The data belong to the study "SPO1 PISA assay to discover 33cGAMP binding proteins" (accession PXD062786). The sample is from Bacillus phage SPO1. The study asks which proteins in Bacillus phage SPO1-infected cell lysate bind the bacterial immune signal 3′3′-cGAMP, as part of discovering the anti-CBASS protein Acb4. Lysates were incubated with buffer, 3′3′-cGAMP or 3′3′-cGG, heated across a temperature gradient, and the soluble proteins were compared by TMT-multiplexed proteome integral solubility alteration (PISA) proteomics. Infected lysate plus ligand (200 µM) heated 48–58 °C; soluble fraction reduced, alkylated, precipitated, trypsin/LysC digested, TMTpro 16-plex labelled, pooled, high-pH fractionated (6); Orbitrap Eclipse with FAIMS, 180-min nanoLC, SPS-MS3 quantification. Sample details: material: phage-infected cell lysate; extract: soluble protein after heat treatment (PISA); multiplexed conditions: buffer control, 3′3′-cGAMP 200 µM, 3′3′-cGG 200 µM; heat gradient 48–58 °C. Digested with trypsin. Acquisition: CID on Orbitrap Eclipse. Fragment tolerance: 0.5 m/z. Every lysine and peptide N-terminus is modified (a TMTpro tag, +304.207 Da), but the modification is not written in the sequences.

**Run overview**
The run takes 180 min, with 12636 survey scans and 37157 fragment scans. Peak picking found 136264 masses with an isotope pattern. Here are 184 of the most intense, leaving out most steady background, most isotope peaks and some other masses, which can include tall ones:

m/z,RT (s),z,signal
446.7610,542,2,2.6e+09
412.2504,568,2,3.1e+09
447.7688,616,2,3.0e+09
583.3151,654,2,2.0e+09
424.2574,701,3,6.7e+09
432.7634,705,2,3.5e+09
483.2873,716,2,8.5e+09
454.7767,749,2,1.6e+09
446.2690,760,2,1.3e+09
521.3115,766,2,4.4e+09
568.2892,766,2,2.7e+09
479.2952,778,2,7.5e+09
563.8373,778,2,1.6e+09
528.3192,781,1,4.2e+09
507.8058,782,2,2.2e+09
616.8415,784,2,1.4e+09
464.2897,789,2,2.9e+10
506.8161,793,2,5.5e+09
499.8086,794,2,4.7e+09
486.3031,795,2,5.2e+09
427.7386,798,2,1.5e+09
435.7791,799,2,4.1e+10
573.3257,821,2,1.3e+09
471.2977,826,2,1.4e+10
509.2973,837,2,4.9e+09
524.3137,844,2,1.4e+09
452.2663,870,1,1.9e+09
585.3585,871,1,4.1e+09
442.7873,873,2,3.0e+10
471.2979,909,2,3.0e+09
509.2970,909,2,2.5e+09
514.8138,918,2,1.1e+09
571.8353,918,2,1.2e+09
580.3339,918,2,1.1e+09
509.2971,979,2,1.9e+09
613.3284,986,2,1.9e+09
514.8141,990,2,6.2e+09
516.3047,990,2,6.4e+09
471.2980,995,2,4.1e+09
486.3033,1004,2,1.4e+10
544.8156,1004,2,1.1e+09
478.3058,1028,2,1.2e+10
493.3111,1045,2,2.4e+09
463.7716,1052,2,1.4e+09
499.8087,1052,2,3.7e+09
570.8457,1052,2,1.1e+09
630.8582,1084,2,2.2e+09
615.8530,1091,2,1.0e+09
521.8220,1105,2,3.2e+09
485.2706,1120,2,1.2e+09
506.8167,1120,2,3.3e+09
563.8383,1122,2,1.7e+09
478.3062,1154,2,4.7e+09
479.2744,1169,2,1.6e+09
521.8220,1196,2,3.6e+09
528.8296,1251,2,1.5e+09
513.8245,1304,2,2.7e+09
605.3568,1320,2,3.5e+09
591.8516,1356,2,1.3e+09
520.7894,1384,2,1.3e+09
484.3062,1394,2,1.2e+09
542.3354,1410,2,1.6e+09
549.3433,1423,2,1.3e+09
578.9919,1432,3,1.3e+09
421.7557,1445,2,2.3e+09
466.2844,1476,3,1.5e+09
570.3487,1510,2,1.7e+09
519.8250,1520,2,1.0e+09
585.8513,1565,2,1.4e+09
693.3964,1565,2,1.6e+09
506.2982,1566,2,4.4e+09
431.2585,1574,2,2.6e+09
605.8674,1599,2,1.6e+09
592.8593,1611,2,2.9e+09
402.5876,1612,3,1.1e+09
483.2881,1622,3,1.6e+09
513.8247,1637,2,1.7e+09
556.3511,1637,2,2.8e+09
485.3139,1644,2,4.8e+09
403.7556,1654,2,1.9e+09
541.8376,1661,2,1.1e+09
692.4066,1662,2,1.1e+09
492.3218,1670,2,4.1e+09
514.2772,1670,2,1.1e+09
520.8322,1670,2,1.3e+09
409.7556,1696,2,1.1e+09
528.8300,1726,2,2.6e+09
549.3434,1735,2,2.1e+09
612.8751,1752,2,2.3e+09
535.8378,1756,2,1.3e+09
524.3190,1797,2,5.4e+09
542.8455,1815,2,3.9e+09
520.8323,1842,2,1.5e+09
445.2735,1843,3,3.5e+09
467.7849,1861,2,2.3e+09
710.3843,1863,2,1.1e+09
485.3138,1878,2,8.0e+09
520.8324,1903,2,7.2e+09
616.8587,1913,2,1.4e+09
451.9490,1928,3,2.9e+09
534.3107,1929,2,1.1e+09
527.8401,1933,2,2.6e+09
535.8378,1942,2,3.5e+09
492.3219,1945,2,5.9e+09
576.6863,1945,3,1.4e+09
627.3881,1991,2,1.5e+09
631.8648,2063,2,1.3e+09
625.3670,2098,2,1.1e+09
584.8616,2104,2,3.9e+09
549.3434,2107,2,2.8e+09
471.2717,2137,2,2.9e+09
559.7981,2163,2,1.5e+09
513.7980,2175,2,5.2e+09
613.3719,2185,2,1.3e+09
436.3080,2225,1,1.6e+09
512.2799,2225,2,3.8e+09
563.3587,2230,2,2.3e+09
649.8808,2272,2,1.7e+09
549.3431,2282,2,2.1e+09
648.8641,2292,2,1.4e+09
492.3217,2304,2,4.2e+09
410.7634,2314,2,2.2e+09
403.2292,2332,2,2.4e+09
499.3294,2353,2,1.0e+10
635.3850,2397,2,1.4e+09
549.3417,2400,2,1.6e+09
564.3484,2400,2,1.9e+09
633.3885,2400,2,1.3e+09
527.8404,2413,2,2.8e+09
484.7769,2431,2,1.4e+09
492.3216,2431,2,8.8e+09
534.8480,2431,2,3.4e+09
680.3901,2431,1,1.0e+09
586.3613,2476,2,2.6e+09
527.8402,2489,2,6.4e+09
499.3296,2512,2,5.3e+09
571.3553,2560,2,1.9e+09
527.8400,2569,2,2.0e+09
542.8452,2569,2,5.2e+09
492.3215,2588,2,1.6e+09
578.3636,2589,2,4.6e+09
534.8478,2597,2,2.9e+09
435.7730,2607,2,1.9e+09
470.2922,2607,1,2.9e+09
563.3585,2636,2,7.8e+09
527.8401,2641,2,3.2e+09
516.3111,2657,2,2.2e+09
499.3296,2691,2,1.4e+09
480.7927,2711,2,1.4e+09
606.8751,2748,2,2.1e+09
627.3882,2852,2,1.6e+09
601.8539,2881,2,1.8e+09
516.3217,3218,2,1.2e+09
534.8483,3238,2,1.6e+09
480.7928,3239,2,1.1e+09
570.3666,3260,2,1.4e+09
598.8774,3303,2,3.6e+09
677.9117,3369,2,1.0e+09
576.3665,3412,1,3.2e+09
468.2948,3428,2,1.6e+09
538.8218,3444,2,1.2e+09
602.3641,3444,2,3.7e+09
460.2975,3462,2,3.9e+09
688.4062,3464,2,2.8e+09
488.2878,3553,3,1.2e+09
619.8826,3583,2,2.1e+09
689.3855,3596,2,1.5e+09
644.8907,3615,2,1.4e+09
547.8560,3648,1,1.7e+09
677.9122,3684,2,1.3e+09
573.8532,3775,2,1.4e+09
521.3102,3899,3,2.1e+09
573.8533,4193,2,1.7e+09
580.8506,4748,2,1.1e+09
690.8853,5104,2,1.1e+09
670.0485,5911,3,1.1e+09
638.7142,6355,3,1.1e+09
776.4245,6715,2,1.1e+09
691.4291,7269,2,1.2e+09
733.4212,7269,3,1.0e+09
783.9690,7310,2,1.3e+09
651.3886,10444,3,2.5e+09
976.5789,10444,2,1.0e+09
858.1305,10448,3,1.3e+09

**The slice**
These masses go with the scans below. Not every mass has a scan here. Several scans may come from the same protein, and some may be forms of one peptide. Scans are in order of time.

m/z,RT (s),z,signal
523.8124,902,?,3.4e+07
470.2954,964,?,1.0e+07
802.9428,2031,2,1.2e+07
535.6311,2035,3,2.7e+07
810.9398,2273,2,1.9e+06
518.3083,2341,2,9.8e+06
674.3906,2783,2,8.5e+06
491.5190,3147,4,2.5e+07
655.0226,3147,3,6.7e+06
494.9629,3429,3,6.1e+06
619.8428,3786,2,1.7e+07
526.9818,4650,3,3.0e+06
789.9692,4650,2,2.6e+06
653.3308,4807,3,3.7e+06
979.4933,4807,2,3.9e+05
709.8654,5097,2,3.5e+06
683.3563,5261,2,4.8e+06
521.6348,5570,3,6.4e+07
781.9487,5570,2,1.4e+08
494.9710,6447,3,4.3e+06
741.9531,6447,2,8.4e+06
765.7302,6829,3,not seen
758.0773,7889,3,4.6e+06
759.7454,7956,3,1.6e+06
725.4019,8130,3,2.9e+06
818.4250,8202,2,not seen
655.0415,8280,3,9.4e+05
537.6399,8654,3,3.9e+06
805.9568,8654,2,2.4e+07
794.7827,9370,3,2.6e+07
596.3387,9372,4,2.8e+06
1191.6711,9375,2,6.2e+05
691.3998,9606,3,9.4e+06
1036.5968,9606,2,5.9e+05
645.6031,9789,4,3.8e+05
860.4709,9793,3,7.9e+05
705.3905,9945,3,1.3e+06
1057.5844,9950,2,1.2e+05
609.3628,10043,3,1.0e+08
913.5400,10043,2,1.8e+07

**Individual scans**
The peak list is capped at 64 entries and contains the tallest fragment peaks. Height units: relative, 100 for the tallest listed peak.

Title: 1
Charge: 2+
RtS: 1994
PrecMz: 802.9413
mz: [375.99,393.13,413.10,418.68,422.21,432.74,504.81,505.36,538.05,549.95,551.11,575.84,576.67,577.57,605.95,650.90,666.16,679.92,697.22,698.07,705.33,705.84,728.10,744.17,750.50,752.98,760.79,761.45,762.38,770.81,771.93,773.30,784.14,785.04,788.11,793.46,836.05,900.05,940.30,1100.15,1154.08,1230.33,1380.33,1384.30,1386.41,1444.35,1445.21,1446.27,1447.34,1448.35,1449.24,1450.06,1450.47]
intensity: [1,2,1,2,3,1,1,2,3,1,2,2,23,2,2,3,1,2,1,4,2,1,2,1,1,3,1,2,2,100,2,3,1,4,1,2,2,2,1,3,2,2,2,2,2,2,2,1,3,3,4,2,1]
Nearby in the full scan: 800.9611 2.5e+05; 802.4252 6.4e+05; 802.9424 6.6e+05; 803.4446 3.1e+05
Best match: AETVM(ox)SQSK
Conf.: 90%
Fragment matches:
y2 538.05
b4 705.33
y7 1100.15

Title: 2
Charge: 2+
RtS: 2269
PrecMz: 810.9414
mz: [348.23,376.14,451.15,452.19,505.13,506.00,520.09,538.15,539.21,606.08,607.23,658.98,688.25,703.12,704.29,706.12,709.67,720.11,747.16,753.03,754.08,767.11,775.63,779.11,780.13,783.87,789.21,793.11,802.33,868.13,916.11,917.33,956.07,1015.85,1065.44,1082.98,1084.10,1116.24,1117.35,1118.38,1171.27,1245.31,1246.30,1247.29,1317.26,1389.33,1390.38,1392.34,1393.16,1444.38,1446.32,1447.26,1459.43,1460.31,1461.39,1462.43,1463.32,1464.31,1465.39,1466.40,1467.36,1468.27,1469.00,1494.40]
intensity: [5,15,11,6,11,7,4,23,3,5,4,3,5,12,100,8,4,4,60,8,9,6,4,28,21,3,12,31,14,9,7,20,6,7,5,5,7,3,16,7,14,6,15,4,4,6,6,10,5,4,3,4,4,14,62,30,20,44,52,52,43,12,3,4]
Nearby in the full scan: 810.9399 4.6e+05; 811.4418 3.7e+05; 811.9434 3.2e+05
Best match: AETVM(diox)SQSK
Conf.: 40%
Not ruled out: another sequence or form, probability 60%
Fragment matches:
a1 348.23
b1 376.14
y1 451.15
b2 505.13
y2-H2O 520.09
y2 538.15
y2 M+1 539.21
b3 606.08
y4 753.03
b5 868.13
b7-H2O 1065.44
y8 1245.31

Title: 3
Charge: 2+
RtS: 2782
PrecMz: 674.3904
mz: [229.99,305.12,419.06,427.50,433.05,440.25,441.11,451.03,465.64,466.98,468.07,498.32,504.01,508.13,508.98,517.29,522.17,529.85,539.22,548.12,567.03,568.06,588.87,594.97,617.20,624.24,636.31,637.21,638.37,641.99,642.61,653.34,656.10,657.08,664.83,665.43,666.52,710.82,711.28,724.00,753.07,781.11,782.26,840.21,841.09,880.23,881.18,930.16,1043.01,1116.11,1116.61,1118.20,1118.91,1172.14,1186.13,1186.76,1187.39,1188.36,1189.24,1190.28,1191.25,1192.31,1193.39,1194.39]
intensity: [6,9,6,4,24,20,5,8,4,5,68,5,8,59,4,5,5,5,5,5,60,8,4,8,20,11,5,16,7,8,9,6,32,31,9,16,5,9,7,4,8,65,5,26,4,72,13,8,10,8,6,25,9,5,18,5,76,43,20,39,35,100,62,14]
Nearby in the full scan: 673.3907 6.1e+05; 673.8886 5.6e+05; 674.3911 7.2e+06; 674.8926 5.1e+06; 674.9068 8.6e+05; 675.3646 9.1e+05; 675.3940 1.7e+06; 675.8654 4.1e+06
Best match: YVGSEGK
Conf.: 99%
Fragment matches:
y1-H2O 433.05
a1 440.25
y1 451.03
b1 468.07
y2 508.13
y2 M+1 508.98
a2 539.22
b2 567.03
b2 M+1 568.06
b3 624.24
y3 637.21
y3 M+1 638.37
parent-H2O²⁺ 665.43
b4 711.28
y5 781.11
y5 M+1 782.26
b5 840.21
b5 M+1 841.09
y6 880.23
y6 M+1 881.18

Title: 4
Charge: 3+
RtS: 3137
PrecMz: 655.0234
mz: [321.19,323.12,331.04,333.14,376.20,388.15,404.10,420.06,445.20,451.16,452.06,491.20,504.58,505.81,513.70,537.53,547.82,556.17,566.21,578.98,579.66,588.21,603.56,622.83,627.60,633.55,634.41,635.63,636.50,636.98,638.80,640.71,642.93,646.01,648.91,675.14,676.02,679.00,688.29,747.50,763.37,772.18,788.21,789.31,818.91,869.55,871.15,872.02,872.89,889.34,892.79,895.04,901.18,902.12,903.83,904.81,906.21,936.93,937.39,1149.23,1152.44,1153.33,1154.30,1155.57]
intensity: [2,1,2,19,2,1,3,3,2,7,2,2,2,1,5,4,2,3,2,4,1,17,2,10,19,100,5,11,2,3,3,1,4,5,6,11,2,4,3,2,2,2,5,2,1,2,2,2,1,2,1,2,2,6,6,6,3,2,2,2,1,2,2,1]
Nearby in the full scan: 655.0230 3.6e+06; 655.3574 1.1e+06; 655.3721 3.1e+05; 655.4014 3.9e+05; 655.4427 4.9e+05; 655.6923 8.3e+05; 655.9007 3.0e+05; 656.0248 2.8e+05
Best match: DQM(ox)IEHTISHK
Conf.: 99%
Fragment matches:
b1 420.06
y1 451.16
y1 M+1 452.06
y6²⁺ 513.70
b6²⁺ 537.53
y2 588.21
b8-H2O²⁺ 635.63
y3 675.14
y3 M+1 676.02
b9²⁺ 688.29
y10²⁺ 772.18
y4 788.21
y4 M+1 789.31
y5 889.34

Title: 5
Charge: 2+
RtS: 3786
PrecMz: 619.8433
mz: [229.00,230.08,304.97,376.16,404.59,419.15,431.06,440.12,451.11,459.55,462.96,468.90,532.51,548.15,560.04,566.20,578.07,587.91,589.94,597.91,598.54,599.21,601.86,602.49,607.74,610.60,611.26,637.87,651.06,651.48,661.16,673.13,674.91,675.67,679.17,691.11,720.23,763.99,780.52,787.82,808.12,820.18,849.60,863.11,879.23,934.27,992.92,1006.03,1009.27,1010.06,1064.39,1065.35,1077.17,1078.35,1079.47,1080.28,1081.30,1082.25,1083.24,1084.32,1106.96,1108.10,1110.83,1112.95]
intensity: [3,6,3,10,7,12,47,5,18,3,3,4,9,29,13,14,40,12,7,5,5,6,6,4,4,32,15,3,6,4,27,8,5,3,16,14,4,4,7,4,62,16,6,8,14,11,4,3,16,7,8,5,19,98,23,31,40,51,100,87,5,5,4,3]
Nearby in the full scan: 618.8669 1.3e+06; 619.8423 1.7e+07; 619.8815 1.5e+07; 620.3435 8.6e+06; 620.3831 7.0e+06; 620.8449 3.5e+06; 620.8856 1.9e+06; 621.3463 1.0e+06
Best match: NFIEANAR
Conf.: 99%
Fragment matches:
y2-NH3 229.00
b1 419.15
y4 431.06
b2-H2O 548.15
y5 560.04
b2 566.20
parent-H2O²⁺ 610.60
b3-H2O 661.16
y6 673.13
b3 679.17
b4 808.12
y7 820.18
b5 879.23
b7 1064.39
b7 M+1 1065.35

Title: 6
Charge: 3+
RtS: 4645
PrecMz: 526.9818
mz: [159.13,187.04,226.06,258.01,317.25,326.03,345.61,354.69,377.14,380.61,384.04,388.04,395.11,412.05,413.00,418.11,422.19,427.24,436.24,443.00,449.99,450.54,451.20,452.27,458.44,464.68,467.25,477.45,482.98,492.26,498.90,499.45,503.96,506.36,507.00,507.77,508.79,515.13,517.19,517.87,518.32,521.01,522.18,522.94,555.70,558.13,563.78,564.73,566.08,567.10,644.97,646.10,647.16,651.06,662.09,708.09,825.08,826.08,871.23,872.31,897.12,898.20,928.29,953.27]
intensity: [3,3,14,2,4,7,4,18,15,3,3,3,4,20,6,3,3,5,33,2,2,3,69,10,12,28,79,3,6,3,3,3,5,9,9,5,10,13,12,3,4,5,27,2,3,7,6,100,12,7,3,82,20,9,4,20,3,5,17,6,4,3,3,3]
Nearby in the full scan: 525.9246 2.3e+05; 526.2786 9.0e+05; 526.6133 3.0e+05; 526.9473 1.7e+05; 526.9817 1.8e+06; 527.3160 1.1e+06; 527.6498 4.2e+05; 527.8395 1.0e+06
Best match: LVEPQGEAK
Conf.: 99%
Fragment matches:
y1²⁺ 226.06
y4²⁺ 354.69
b1 418.11
b5²⁺ 436.24
y1 451.20
y1 M+1 452.27
b6²⁺ 464.68
y6²⁺ 467.25
b2 517.19
y2 522.18
b8²⁺ 564.73
b3 646.10
b3 M+1 647.16
y3 651.06
y4 708.09
b5 871.23
b5 M+1 872.31
b6 928.29

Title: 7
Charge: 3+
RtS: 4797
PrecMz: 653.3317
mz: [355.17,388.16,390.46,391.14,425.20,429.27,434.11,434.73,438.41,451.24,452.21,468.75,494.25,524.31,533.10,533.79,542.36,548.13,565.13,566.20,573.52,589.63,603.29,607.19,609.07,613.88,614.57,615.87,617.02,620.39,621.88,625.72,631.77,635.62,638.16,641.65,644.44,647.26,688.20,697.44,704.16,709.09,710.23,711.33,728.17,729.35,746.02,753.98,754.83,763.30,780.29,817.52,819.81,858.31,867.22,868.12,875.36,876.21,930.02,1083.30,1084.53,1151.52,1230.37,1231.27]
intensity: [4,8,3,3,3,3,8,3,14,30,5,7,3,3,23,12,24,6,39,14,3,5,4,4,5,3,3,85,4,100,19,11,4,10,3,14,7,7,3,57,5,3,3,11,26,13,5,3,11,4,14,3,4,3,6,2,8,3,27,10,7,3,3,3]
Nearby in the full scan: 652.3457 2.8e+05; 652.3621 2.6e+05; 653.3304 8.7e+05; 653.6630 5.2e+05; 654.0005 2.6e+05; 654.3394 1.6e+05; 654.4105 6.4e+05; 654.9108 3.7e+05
Best match: AM(ox)DAASSEFYNK
Conf.: 99%
Fragment matches:
b6²⁺ or y1-NH3 434.11
y4²⁺ 438.41
y1 451.24
y1 M+1 452.21
b8-H2O²⁺ 533.10
b8²⁺ 542.36
y2 565.13
y2 M+1 566.20
y7²⁺ 589.63
b9²⁺ 615.87
y8²⁺ 625.72
b3 638.16
b10²⁺ 697.44
y3-NH3 711.33
y3 728.17
y3 M+1 729.35
b11²⁺ 754.83
b5 780.29
y4-NH3 858.31
b6 867.22
b6 M+1 868.12
y4 875.36
y4 M+1 876.21
b8 1083.30
b9 1230.37

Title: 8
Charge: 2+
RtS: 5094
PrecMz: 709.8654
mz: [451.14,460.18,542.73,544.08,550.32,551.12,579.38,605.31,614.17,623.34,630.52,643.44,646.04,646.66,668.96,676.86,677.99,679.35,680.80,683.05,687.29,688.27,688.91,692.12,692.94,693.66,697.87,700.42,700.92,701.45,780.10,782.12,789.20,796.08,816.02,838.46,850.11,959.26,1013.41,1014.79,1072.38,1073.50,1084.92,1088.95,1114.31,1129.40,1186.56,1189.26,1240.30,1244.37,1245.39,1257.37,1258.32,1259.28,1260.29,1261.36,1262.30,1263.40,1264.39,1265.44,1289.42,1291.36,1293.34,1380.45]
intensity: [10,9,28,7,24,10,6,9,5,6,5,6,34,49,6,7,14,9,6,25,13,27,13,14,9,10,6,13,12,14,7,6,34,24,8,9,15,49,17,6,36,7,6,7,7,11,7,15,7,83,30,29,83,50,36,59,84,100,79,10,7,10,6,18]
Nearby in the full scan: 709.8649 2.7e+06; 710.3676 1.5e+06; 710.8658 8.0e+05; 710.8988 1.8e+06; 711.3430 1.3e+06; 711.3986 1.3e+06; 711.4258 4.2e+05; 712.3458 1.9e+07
Best match: TYNLM(diox)IGDR
Conf.: 90%
Fragment matches:
y4 460.18
b3 683.05
parent-H2O²⁺ 700.92
parent-NH3²⁺ 701.45
b4 796.08
y7 850.11
b5 959.26
y8 1013.41
b6 1072.38
b6 M+1 1073.50
b7 1129.40
b8 1244.37
b8 M+1 1245.39

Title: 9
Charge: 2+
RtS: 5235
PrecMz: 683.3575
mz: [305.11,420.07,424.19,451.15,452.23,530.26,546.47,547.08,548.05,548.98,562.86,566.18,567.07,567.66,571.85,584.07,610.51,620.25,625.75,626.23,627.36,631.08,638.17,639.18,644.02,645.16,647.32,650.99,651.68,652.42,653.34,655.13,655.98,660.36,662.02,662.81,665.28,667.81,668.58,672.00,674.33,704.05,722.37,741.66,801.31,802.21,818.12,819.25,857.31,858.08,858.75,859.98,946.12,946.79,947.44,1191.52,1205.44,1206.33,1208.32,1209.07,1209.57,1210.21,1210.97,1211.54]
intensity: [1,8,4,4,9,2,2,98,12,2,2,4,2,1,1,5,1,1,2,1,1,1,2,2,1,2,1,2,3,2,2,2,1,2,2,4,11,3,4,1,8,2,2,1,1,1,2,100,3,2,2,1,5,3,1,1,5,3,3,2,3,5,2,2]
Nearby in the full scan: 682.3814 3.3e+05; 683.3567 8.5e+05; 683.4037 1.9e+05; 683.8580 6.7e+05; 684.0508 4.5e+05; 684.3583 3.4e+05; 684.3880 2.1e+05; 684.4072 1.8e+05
Best match: DNGIDPFGAR
Conf.: 80%
Not ruled out: another sequence or form, probability 20%
Fragment matches:
b1 420.07
y5-NH3 530.26
y5 547.08
y5 M+1 548.05
y6-NH3 645.16
parent-H2O²⁺ 674.33
b4 704.05
b5 819.25

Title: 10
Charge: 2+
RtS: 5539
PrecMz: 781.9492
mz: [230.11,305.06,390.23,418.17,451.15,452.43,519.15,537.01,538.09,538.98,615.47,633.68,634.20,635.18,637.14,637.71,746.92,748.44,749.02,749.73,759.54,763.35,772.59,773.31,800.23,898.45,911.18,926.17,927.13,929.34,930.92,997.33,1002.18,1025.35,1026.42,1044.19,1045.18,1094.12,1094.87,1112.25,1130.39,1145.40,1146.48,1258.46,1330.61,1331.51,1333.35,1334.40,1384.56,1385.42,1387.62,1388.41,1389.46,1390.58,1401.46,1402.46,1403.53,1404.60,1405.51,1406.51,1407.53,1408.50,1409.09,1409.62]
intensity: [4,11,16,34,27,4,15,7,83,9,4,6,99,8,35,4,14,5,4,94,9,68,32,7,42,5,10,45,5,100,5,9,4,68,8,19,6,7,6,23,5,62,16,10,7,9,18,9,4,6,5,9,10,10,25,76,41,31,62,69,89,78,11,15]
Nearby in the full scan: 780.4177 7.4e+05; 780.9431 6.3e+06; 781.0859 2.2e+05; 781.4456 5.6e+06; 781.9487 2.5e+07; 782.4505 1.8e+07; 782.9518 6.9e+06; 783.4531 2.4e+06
Best match: LTDEYVSK
Conf.: 99%
Fragment matches:
a1 390.23
b1 418.17
y1 451.15
b2 519.15
y2 538.09
y2 M+1 538.98
b3 634.20
b3 M+1 635.18
y3 637.14
b4 763.35
parent-H2O²⁺ 772.59
y4 800.23
y5-H2O 911.18
b5 926.17
b5 M+1 927.13
y5 929.34
a6 997.33
b6 1025.35
b6 M+1 1026.42
y6 1044.19
y6 M+1 1045.18
b7 1112.25
y7 1145.40
y7 M+1 1146.48

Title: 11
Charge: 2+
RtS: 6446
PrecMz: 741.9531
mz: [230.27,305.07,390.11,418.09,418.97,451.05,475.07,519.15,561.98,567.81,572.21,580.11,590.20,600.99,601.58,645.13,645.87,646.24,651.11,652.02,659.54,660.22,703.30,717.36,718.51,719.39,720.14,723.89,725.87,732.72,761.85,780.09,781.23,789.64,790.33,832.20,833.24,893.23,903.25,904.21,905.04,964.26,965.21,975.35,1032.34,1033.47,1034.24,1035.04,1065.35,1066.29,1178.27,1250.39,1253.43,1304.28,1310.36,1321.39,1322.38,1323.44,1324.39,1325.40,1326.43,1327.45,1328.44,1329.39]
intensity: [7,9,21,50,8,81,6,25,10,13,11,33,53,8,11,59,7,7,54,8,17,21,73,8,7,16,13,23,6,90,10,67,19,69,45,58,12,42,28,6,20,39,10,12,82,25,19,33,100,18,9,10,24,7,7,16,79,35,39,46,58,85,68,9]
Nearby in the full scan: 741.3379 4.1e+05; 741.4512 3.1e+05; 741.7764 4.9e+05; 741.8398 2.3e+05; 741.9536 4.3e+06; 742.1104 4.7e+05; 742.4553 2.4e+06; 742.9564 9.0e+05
Best match: LTAIEAEK
Conf.: 99%
Fragment matches:
a1 390.11
b1 418.09
b1 M+1 418.97
y1 451.05
b2 519.15
b3-H2O 572.21
y2 580.11
b3 590.20
y3 651.11
y3 M+1 652.02
b4 703.30
parent-H2O²⁺ 732.72
y4 780.09
y4 M+1 781.23
b5 832.20
b5 M+1 833.24
y5 893.23
b6 903.25
b6 M+1 904.21
y6 964.26
y6 M+1 965.21
b7 1032.34
b7 M+1 1033.47
y7 1065.35
y7 M+1 1066.29

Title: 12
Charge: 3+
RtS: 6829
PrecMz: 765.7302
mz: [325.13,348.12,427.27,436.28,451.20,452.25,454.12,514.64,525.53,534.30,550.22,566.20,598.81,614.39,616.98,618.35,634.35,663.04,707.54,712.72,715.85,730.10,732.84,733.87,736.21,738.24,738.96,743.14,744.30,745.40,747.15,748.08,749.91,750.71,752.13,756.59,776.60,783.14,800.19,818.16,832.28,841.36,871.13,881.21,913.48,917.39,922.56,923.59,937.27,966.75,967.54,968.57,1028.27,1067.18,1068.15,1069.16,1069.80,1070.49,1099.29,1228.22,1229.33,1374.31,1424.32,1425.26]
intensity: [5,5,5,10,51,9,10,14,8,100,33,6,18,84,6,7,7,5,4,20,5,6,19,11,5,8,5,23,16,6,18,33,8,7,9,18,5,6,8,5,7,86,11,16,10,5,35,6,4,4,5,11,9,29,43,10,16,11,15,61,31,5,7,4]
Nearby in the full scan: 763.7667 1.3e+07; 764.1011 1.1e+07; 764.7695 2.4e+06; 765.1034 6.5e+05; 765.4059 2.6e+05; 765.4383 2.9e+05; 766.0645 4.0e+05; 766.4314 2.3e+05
Best match: M(ox)SNVEFAEPVQEYK
Conf.: 99%
Fragment matches:
y4²⁺ 436.28
y1 451.20
y1 M+1 452.25
b6²⁺ 514.64
y6²⁺ 534.30
b7²⁺ 550.22
y7²⁺ 598.81
y2 or b8²⁺ 614.39
y8²⁺ 634.35
b9²⁺ 663.04
y9²⁺ 707.54
b10²⁺ 712.72
y3 743.14
b4 752.13
b11²⁺ 776.60
b12-H2O²⁺ 832.28
b12²⁺ 841.36
y4 871.13
b5 881.21
y13²⁺ or b13²⁺ 922.56
b6 1028.27
y6 1067.18
b7 1099.29
b8 1228.22
b8 M+1 1229.33
b10 1424.32
b10 M+1 1425.26

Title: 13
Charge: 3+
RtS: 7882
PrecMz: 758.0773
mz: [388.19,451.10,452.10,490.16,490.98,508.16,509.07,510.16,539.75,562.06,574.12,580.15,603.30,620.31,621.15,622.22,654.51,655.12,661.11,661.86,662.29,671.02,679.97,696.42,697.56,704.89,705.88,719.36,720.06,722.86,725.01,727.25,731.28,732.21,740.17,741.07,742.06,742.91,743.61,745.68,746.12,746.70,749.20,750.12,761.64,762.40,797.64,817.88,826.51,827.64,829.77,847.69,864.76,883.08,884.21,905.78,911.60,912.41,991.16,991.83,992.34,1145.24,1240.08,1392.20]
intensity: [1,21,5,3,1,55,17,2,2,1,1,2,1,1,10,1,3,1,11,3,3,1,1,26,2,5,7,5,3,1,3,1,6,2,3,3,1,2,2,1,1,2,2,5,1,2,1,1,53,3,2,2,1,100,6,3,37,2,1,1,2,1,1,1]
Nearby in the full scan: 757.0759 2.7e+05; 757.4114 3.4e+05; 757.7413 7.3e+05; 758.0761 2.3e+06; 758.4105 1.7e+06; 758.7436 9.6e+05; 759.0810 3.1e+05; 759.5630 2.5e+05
Best match: QEVPEEEYTIELGK
Conf.: 99%
Fragment matches:
y1 451.10
y1 M+1 452.10
y2-H2O 490.16
y2-H2O M+1 490.98
y2 508.16
y2 M+1 509.07
y3 621.15
y3 M+1 622.22
b8²⁺ 654.51
b3 661.11
b9-H2O²⁺ 696.42
b4-H2O 740.17
y4 750.12
b11²⁺ 826.51
b12²⁺ 883.08
b13²⁺ 911.60

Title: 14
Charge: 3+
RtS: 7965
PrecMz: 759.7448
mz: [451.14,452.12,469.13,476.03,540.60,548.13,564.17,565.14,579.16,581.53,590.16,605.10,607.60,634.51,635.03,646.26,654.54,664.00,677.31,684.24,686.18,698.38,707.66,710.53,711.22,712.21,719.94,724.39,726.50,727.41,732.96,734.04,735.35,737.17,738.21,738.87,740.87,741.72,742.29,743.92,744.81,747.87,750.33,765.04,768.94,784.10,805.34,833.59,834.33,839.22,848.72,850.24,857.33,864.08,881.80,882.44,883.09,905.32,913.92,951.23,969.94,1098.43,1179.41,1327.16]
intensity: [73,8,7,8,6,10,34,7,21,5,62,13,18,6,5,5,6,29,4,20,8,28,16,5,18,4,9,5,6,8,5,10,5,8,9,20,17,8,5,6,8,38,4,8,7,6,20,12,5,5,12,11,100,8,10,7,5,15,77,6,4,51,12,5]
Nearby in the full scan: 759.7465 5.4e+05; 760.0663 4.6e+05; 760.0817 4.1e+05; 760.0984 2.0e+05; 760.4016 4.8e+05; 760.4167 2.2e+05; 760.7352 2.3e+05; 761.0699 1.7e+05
Best match: TEYALSEPNEQFIK
Conf.: 99%
Fragment matches:
y1 451.14
y1 M+1 452.12
y2 564.17
y2 M+1 565.14
y7²⁺ 590.16
y9²⁺ or b3 698.38
y3 711.22
y3 M+1 712.21
b10²⁺ 719.94
y4 839.22
b12²⁺ 857.33
b5 882.44
b13²⁺ 913.92
b7 1098.43
y7 1179.41

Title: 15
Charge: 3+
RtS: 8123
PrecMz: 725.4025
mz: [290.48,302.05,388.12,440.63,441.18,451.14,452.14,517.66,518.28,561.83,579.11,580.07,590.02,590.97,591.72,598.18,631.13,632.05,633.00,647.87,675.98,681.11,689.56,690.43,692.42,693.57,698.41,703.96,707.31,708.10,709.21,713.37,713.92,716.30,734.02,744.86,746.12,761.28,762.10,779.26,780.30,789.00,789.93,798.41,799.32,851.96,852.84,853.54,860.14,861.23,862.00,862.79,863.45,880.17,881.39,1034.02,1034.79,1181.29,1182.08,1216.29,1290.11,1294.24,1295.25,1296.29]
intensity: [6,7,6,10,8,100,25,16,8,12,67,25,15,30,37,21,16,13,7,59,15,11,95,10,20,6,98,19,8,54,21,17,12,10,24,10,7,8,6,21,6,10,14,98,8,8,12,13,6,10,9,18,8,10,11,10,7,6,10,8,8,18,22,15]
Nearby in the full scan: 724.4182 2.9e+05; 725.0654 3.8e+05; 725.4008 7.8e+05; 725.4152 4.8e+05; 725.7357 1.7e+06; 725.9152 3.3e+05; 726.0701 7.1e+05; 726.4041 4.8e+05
Best match: NVINSSDFLTAEQK
Conf.: 99%
Fragment matches:
y5²⁺ 440.63
y1 451.14
y1 M+1 452.14
b7²⁺ 517.66
y2 579.11
y2 M+1 580.07
b8²⁺ 591.72
b3 631.13
b9²⁺ 647.87
b10²⁺ 698.41
y3 708.10
y3 M+1 709.21
b11²⁺ 734.02
y4-H2O 761.28
y4 779.26
y4 M+1 780.30
b12²⁺ 798.41
y5 880.17
b8 1181.29

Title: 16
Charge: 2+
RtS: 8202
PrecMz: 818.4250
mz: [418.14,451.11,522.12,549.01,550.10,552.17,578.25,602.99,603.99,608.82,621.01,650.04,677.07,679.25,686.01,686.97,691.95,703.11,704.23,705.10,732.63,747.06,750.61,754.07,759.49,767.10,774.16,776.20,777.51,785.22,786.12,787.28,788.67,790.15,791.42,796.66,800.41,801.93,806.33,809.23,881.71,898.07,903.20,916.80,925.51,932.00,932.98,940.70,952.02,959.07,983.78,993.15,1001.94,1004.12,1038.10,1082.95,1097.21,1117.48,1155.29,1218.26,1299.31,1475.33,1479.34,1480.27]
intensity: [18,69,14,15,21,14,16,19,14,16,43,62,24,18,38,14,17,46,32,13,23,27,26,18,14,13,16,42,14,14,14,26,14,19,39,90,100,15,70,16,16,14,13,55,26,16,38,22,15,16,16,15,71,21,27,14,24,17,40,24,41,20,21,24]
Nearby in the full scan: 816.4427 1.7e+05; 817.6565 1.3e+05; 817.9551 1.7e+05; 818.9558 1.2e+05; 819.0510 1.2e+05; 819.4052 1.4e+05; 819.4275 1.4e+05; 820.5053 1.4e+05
Best match: unknown

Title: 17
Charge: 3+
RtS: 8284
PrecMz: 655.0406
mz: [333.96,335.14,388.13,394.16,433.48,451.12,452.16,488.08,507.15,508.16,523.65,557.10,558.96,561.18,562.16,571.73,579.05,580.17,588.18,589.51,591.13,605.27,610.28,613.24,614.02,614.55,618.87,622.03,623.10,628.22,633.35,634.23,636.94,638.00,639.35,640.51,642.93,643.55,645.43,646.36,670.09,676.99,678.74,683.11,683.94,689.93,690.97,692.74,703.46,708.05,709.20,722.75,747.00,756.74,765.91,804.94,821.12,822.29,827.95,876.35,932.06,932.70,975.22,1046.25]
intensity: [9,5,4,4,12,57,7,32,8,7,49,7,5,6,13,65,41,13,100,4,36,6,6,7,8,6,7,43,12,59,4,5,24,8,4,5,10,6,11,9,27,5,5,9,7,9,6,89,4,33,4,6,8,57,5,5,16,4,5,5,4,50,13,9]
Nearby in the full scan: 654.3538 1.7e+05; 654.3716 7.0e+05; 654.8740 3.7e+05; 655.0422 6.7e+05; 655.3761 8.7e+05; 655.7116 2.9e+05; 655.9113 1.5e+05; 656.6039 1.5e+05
Best match: DHLPVFELEQK
Conf.: 99%
Fragment matches:
b5²⁺ 433.48
y1 451.12
y1 M+1 452.16
b6²⁺ 507.15
b2 557.10
y2-H2O 561.18
y2-NH3 562.16
b7²⁺ 571.73
y2 579.05
y2 M+1 580.17
b8²⁺ 628.22
b3 670.09
b9²⁺ 692.74
y3 708.05
y3 M+1 709.20
b10²⁺ 756.74
y4 821.12
y4 M+1 822.29

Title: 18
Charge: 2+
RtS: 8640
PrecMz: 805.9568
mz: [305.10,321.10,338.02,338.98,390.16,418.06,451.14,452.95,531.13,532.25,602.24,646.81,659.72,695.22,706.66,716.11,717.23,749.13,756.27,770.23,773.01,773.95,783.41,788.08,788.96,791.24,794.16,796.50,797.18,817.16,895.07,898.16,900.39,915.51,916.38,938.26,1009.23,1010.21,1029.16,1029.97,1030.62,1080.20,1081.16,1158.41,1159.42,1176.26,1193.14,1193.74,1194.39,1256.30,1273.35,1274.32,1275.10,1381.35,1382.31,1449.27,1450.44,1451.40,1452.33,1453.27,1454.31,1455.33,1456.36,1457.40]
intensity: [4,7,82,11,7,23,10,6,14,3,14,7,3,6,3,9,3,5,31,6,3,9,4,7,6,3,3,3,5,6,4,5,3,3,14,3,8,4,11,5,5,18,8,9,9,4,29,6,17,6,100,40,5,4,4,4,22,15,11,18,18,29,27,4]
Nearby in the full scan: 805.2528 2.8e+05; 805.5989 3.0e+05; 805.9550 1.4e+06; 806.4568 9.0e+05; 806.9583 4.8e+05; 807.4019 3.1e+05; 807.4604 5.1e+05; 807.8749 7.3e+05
Best match: LLANTVIEDYR
Conf.: 99%
Fragment matches:
y2 338.02
a1 390.16
b1 418.06
y3 452.95
b2 531.13
b2 M+1 532.25
b3 602.24
y5 695.22
b4 716.11
b4 M+1 717.23
y6 794.16
b5 817.16
y7 895.07
b6 916.38
y8 1009.23
y8 M+1 1010.21
y9 1080.20
y9 M+1 1081.16
b8 1158.41
y10-NH3 1176.26
y10 1193.14
b9 1273.35
b9 M+1 1274.32

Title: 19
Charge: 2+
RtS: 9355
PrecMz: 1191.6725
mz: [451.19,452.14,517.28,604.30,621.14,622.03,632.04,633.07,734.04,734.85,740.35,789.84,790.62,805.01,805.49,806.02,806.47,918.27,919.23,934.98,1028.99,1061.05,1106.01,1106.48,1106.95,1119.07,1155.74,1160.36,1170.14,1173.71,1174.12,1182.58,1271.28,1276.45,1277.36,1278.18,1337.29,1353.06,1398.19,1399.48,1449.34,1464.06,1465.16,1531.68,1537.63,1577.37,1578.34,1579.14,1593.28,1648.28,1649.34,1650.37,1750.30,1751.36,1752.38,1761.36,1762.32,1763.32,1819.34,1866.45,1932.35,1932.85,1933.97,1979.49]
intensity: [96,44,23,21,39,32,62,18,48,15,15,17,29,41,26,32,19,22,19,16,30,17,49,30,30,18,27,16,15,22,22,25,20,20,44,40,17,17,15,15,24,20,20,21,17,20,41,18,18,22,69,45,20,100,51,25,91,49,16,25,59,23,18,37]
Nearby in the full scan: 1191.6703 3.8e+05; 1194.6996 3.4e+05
Best match: VLDSAGSGDTEQIALGIK
Conf.: 99%
Fragment matches:
b5 790.62
b7 934.98
y7-H2O 1028.99
b12 1465.16
y13 1593.28
y15 1751.36
y15 M+1 1752.38
b15 1762.32
b15 M+1 1763.32
b16 1819.34
b17 1932.35
y17 1979.49

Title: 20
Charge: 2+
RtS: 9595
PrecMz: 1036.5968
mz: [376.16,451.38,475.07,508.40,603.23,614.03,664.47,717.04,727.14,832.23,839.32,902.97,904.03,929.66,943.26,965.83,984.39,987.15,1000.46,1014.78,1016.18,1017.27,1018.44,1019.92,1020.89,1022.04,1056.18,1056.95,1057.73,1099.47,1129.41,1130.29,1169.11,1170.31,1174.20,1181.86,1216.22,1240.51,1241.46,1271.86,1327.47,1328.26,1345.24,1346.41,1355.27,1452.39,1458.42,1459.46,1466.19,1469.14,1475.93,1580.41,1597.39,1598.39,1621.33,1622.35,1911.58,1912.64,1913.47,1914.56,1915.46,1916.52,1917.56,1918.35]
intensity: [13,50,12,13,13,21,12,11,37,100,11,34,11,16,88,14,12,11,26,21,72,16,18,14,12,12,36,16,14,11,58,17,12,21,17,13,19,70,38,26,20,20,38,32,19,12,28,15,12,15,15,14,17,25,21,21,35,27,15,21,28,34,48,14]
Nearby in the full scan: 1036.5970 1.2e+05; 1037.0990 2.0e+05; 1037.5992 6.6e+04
Best match: AVQNDAILSELYK
Conf.: 99%
Fragment matches:
b1 376.16
y1 451.38
b2 475.07
b3 603.23
y2 614.03
b4 717.04
y3 727.14
b5 832.23
y4-NH3 839.32
y5 943.26
b7 1016.18
b7 M+1 1017.27
y6 1056.18
b8 1129.41
b8 M+1 1130.29
b9 1216.22
y8 1240.51
y8 M+1 1241.46
b10-H2O 1327.47
b10 1345.24
b10 M+1 1346.41
b11 1458.42
b11 M+1 1459.46
y11 1597.39

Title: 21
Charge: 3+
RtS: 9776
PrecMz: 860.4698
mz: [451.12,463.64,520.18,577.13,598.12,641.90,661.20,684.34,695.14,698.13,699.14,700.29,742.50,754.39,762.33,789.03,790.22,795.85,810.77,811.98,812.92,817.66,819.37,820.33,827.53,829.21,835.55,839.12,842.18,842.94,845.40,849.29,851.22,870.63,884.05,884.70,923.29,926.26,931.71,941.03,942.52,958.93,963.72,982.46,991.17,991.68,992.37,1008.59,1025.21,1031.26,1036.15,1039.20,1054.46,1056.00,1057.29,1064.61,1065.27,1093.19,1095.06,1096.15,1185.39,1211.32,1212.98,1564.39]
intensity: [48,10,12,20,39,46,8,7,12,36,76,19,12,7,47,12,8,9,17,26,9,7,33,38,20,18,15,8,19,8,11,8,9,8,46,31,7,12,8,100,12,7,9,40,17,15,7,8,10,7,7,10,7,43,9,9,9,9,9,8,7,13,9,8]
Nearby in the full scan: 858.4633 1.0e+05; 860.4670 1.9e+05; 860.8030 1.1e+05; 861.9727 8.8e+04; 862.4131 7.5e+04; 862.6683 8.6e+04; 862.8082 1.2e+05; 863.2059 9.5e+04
Best match: NLEQHLNEIQDEITFK
Conf.: 99%
Fragment matches:
y1 451.12
b5²⁺ 463.64
b6²⁺ 520.18
b7²⁺ 577.13
y2 598.12
b8²⁺ 641.90
b3 661.20
b9²⁺ 698.13
y3 699.14
y3 M+1 700.29
b10²⁺ 762.33
b11-H2O²⁺ 810.77
b11²⁺ 820.33
y11²⁺ 827.53
b12²⁺ 884.05
y5-H2O 923.29
b5 926.26
b13-H2O²⁺ 931.71
b13²⁺ 941.03
b14-H2O²⁺ 982.46
b14²⁺ 991.17
b15²⁺ 1065.27

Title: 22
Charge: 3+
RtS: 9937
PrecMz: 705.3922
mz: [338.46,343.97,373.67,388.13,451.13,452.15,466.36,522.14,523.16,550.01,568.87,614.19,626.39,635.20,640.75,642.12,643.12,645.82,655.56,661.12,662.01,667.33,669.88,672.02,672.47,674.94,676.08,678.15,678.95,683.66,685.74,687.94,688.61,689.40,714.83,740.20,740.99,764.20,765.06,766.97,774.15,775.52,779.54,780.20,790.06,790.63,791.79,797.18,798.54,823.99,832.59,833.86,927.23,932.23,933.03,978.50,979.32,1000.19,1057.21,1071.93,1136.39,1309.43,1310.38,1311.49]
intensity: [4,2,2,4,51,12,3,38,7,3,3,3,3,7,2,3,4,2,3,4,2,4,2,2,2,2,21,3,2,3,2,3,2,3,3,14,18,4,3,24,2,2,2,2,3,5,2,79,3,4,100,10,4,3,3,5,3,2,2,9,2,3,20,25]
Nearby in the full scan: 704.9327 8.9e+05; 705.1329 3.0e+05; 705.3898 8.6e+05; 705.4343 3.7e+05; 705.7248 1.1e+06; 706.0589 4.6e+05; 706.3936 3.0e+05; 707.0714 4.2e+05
Best match: EGDNIVGFDVELAK
Conf.: 99%
Fragment matches:
y1 451.13
y1 M+1 452.15
y2 522.14
y2 M+1 523.16
b8²⁺ 568.87
y3 635.20
b10²⁺ 676.08
b11²⁺ 740.20
y4 764.20
b12²⁺ 797.18
b13²⁺ 832.59
b6 932.23
y6 978.50
y6 M+1 979.32
b8 1136.39

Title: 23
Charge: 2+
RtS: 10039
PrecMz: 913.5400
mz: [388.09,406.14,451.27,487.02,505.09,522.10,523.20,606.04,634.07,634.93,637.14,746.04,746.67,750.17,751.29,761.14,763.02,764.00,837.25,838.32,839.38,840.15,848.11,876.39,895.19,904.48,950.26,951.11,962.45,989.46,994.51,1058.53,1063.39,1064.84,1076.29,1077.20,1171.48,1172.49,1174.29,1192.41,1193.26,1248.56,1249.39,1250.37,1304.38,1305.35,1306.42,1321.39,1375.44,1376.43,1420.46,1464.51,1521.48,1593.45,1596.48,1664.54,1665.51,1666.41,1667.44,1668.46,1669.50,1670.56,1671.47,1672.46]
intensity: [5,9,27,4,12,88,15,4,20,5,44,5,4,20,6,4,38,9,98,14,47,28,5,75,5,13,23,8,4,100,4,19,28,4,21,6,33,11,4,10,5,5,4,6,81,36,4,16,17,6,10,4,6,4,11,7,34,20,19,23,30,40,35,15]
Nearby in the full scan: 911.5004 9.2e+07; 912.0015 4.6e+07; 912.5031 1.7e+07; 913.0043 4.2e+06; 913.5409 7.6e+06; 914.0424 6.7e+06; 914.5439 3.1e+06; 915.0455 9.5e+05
Best match: TVEELISLDAK
Conf.: 99%
Fragment matches:
b1 406.14
y1 451.27
b2-H2O 487.02
b2 505.09
y2 522.10
y2 M+1 523.20
a3 606.04
b3 634.07
b3 M+1 634.93
y3 637.14
y4 750.17
y4 M+1 751.29
b4 763.02
b4 M+1 764.00
y5 837.25
y5 M+1 838.32
b5 876.39
parent-H2O²⁺ 904.48
y6 950.26
y6 M+1 951.11
b6 989.46
b7-H2O 1058.53
y7 1063.39
b7 1076.29
b7 M+1 1077.20
b8-H2O 1171.48
b8-H2O M+1 1172.49
y8-H2O 1174.29
y8 1192.41
y8 M+1 1193.26
b9 1304.38
b9 M+1 1305.35
y9 1321.39
b10 1375.44
b10 M+1 1376.43
y10 1420.46

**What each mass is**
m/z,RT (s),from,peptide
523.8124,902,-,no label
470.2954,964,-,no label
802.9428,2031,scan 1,AETVM(ox)SQSK
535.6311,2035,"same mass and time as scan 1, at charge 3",AETVM(ox)SQSK
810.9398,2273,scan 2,AETVM(diox)SQSK (only a guess)
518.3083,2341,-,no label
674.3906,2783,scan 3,YVGSEGK
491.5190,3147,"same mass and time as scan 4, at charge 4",DQM(ox)IEHTISHK
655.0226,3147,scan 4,DQM(ox)IEHTISHK
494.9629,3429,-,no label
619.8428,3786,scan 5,NFIEANAR
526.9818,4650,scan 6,LVEPQGEAK
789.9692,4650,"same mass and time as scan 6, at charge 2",LVEPQGEAK
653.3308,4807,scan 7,AM(ox)DAASSEFYNK
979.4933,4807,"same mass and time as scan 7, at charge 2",AM(ox)DAASSEFYNK
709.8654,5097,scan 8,TYNLM(diox)IGDR
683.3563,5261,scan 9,DNGIDPFGAR (uncertain)
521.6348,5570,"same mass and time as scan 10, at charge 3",LTDEYVSK
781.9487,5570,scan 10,LTDEYVSK
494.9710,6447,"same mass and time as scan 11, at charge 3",LTAIEAEK
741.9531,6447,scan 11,LTAIEAEK
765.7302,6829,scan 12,M(ox)SNVEFAEPVQEYK
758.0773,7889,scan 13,QEVPEEEYTIELGK
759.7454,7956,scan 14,TEYALSEPNEQFIK
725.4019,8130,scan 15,NVINSSDFLTAEQK
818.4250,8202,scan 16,no label
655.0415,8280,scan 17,DHLPVFELEQK
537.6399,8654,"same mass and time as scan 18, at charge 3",LLANTVIEDYR
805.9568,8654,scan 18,LLANTVIEDYR
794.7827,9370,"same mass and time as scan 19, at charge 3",VLDSAGSGDTEQIALGIK
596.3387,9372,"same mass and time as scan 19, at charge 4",VLDSAGSGDTEQIALGIK
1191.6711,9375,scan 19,VLDSAGSGDTEQIALGIK
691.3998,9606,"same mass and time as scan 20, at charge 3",AVQNDAILSELYK
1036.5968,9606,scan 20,AVQNDAILSELYK
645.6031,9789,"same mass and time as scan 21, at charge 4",NLEQHLNEIQDEITFK
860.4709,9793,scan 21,NLEQHLNEIQDEITFK
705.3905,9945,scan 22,EGDNIVGFDVELAK
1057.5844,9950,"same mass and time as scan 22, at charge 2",EGDNIVGFDVELAK
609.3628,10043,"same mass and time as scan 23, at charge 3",TVEELISLDAK
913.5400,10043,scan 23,TVEELISLDAK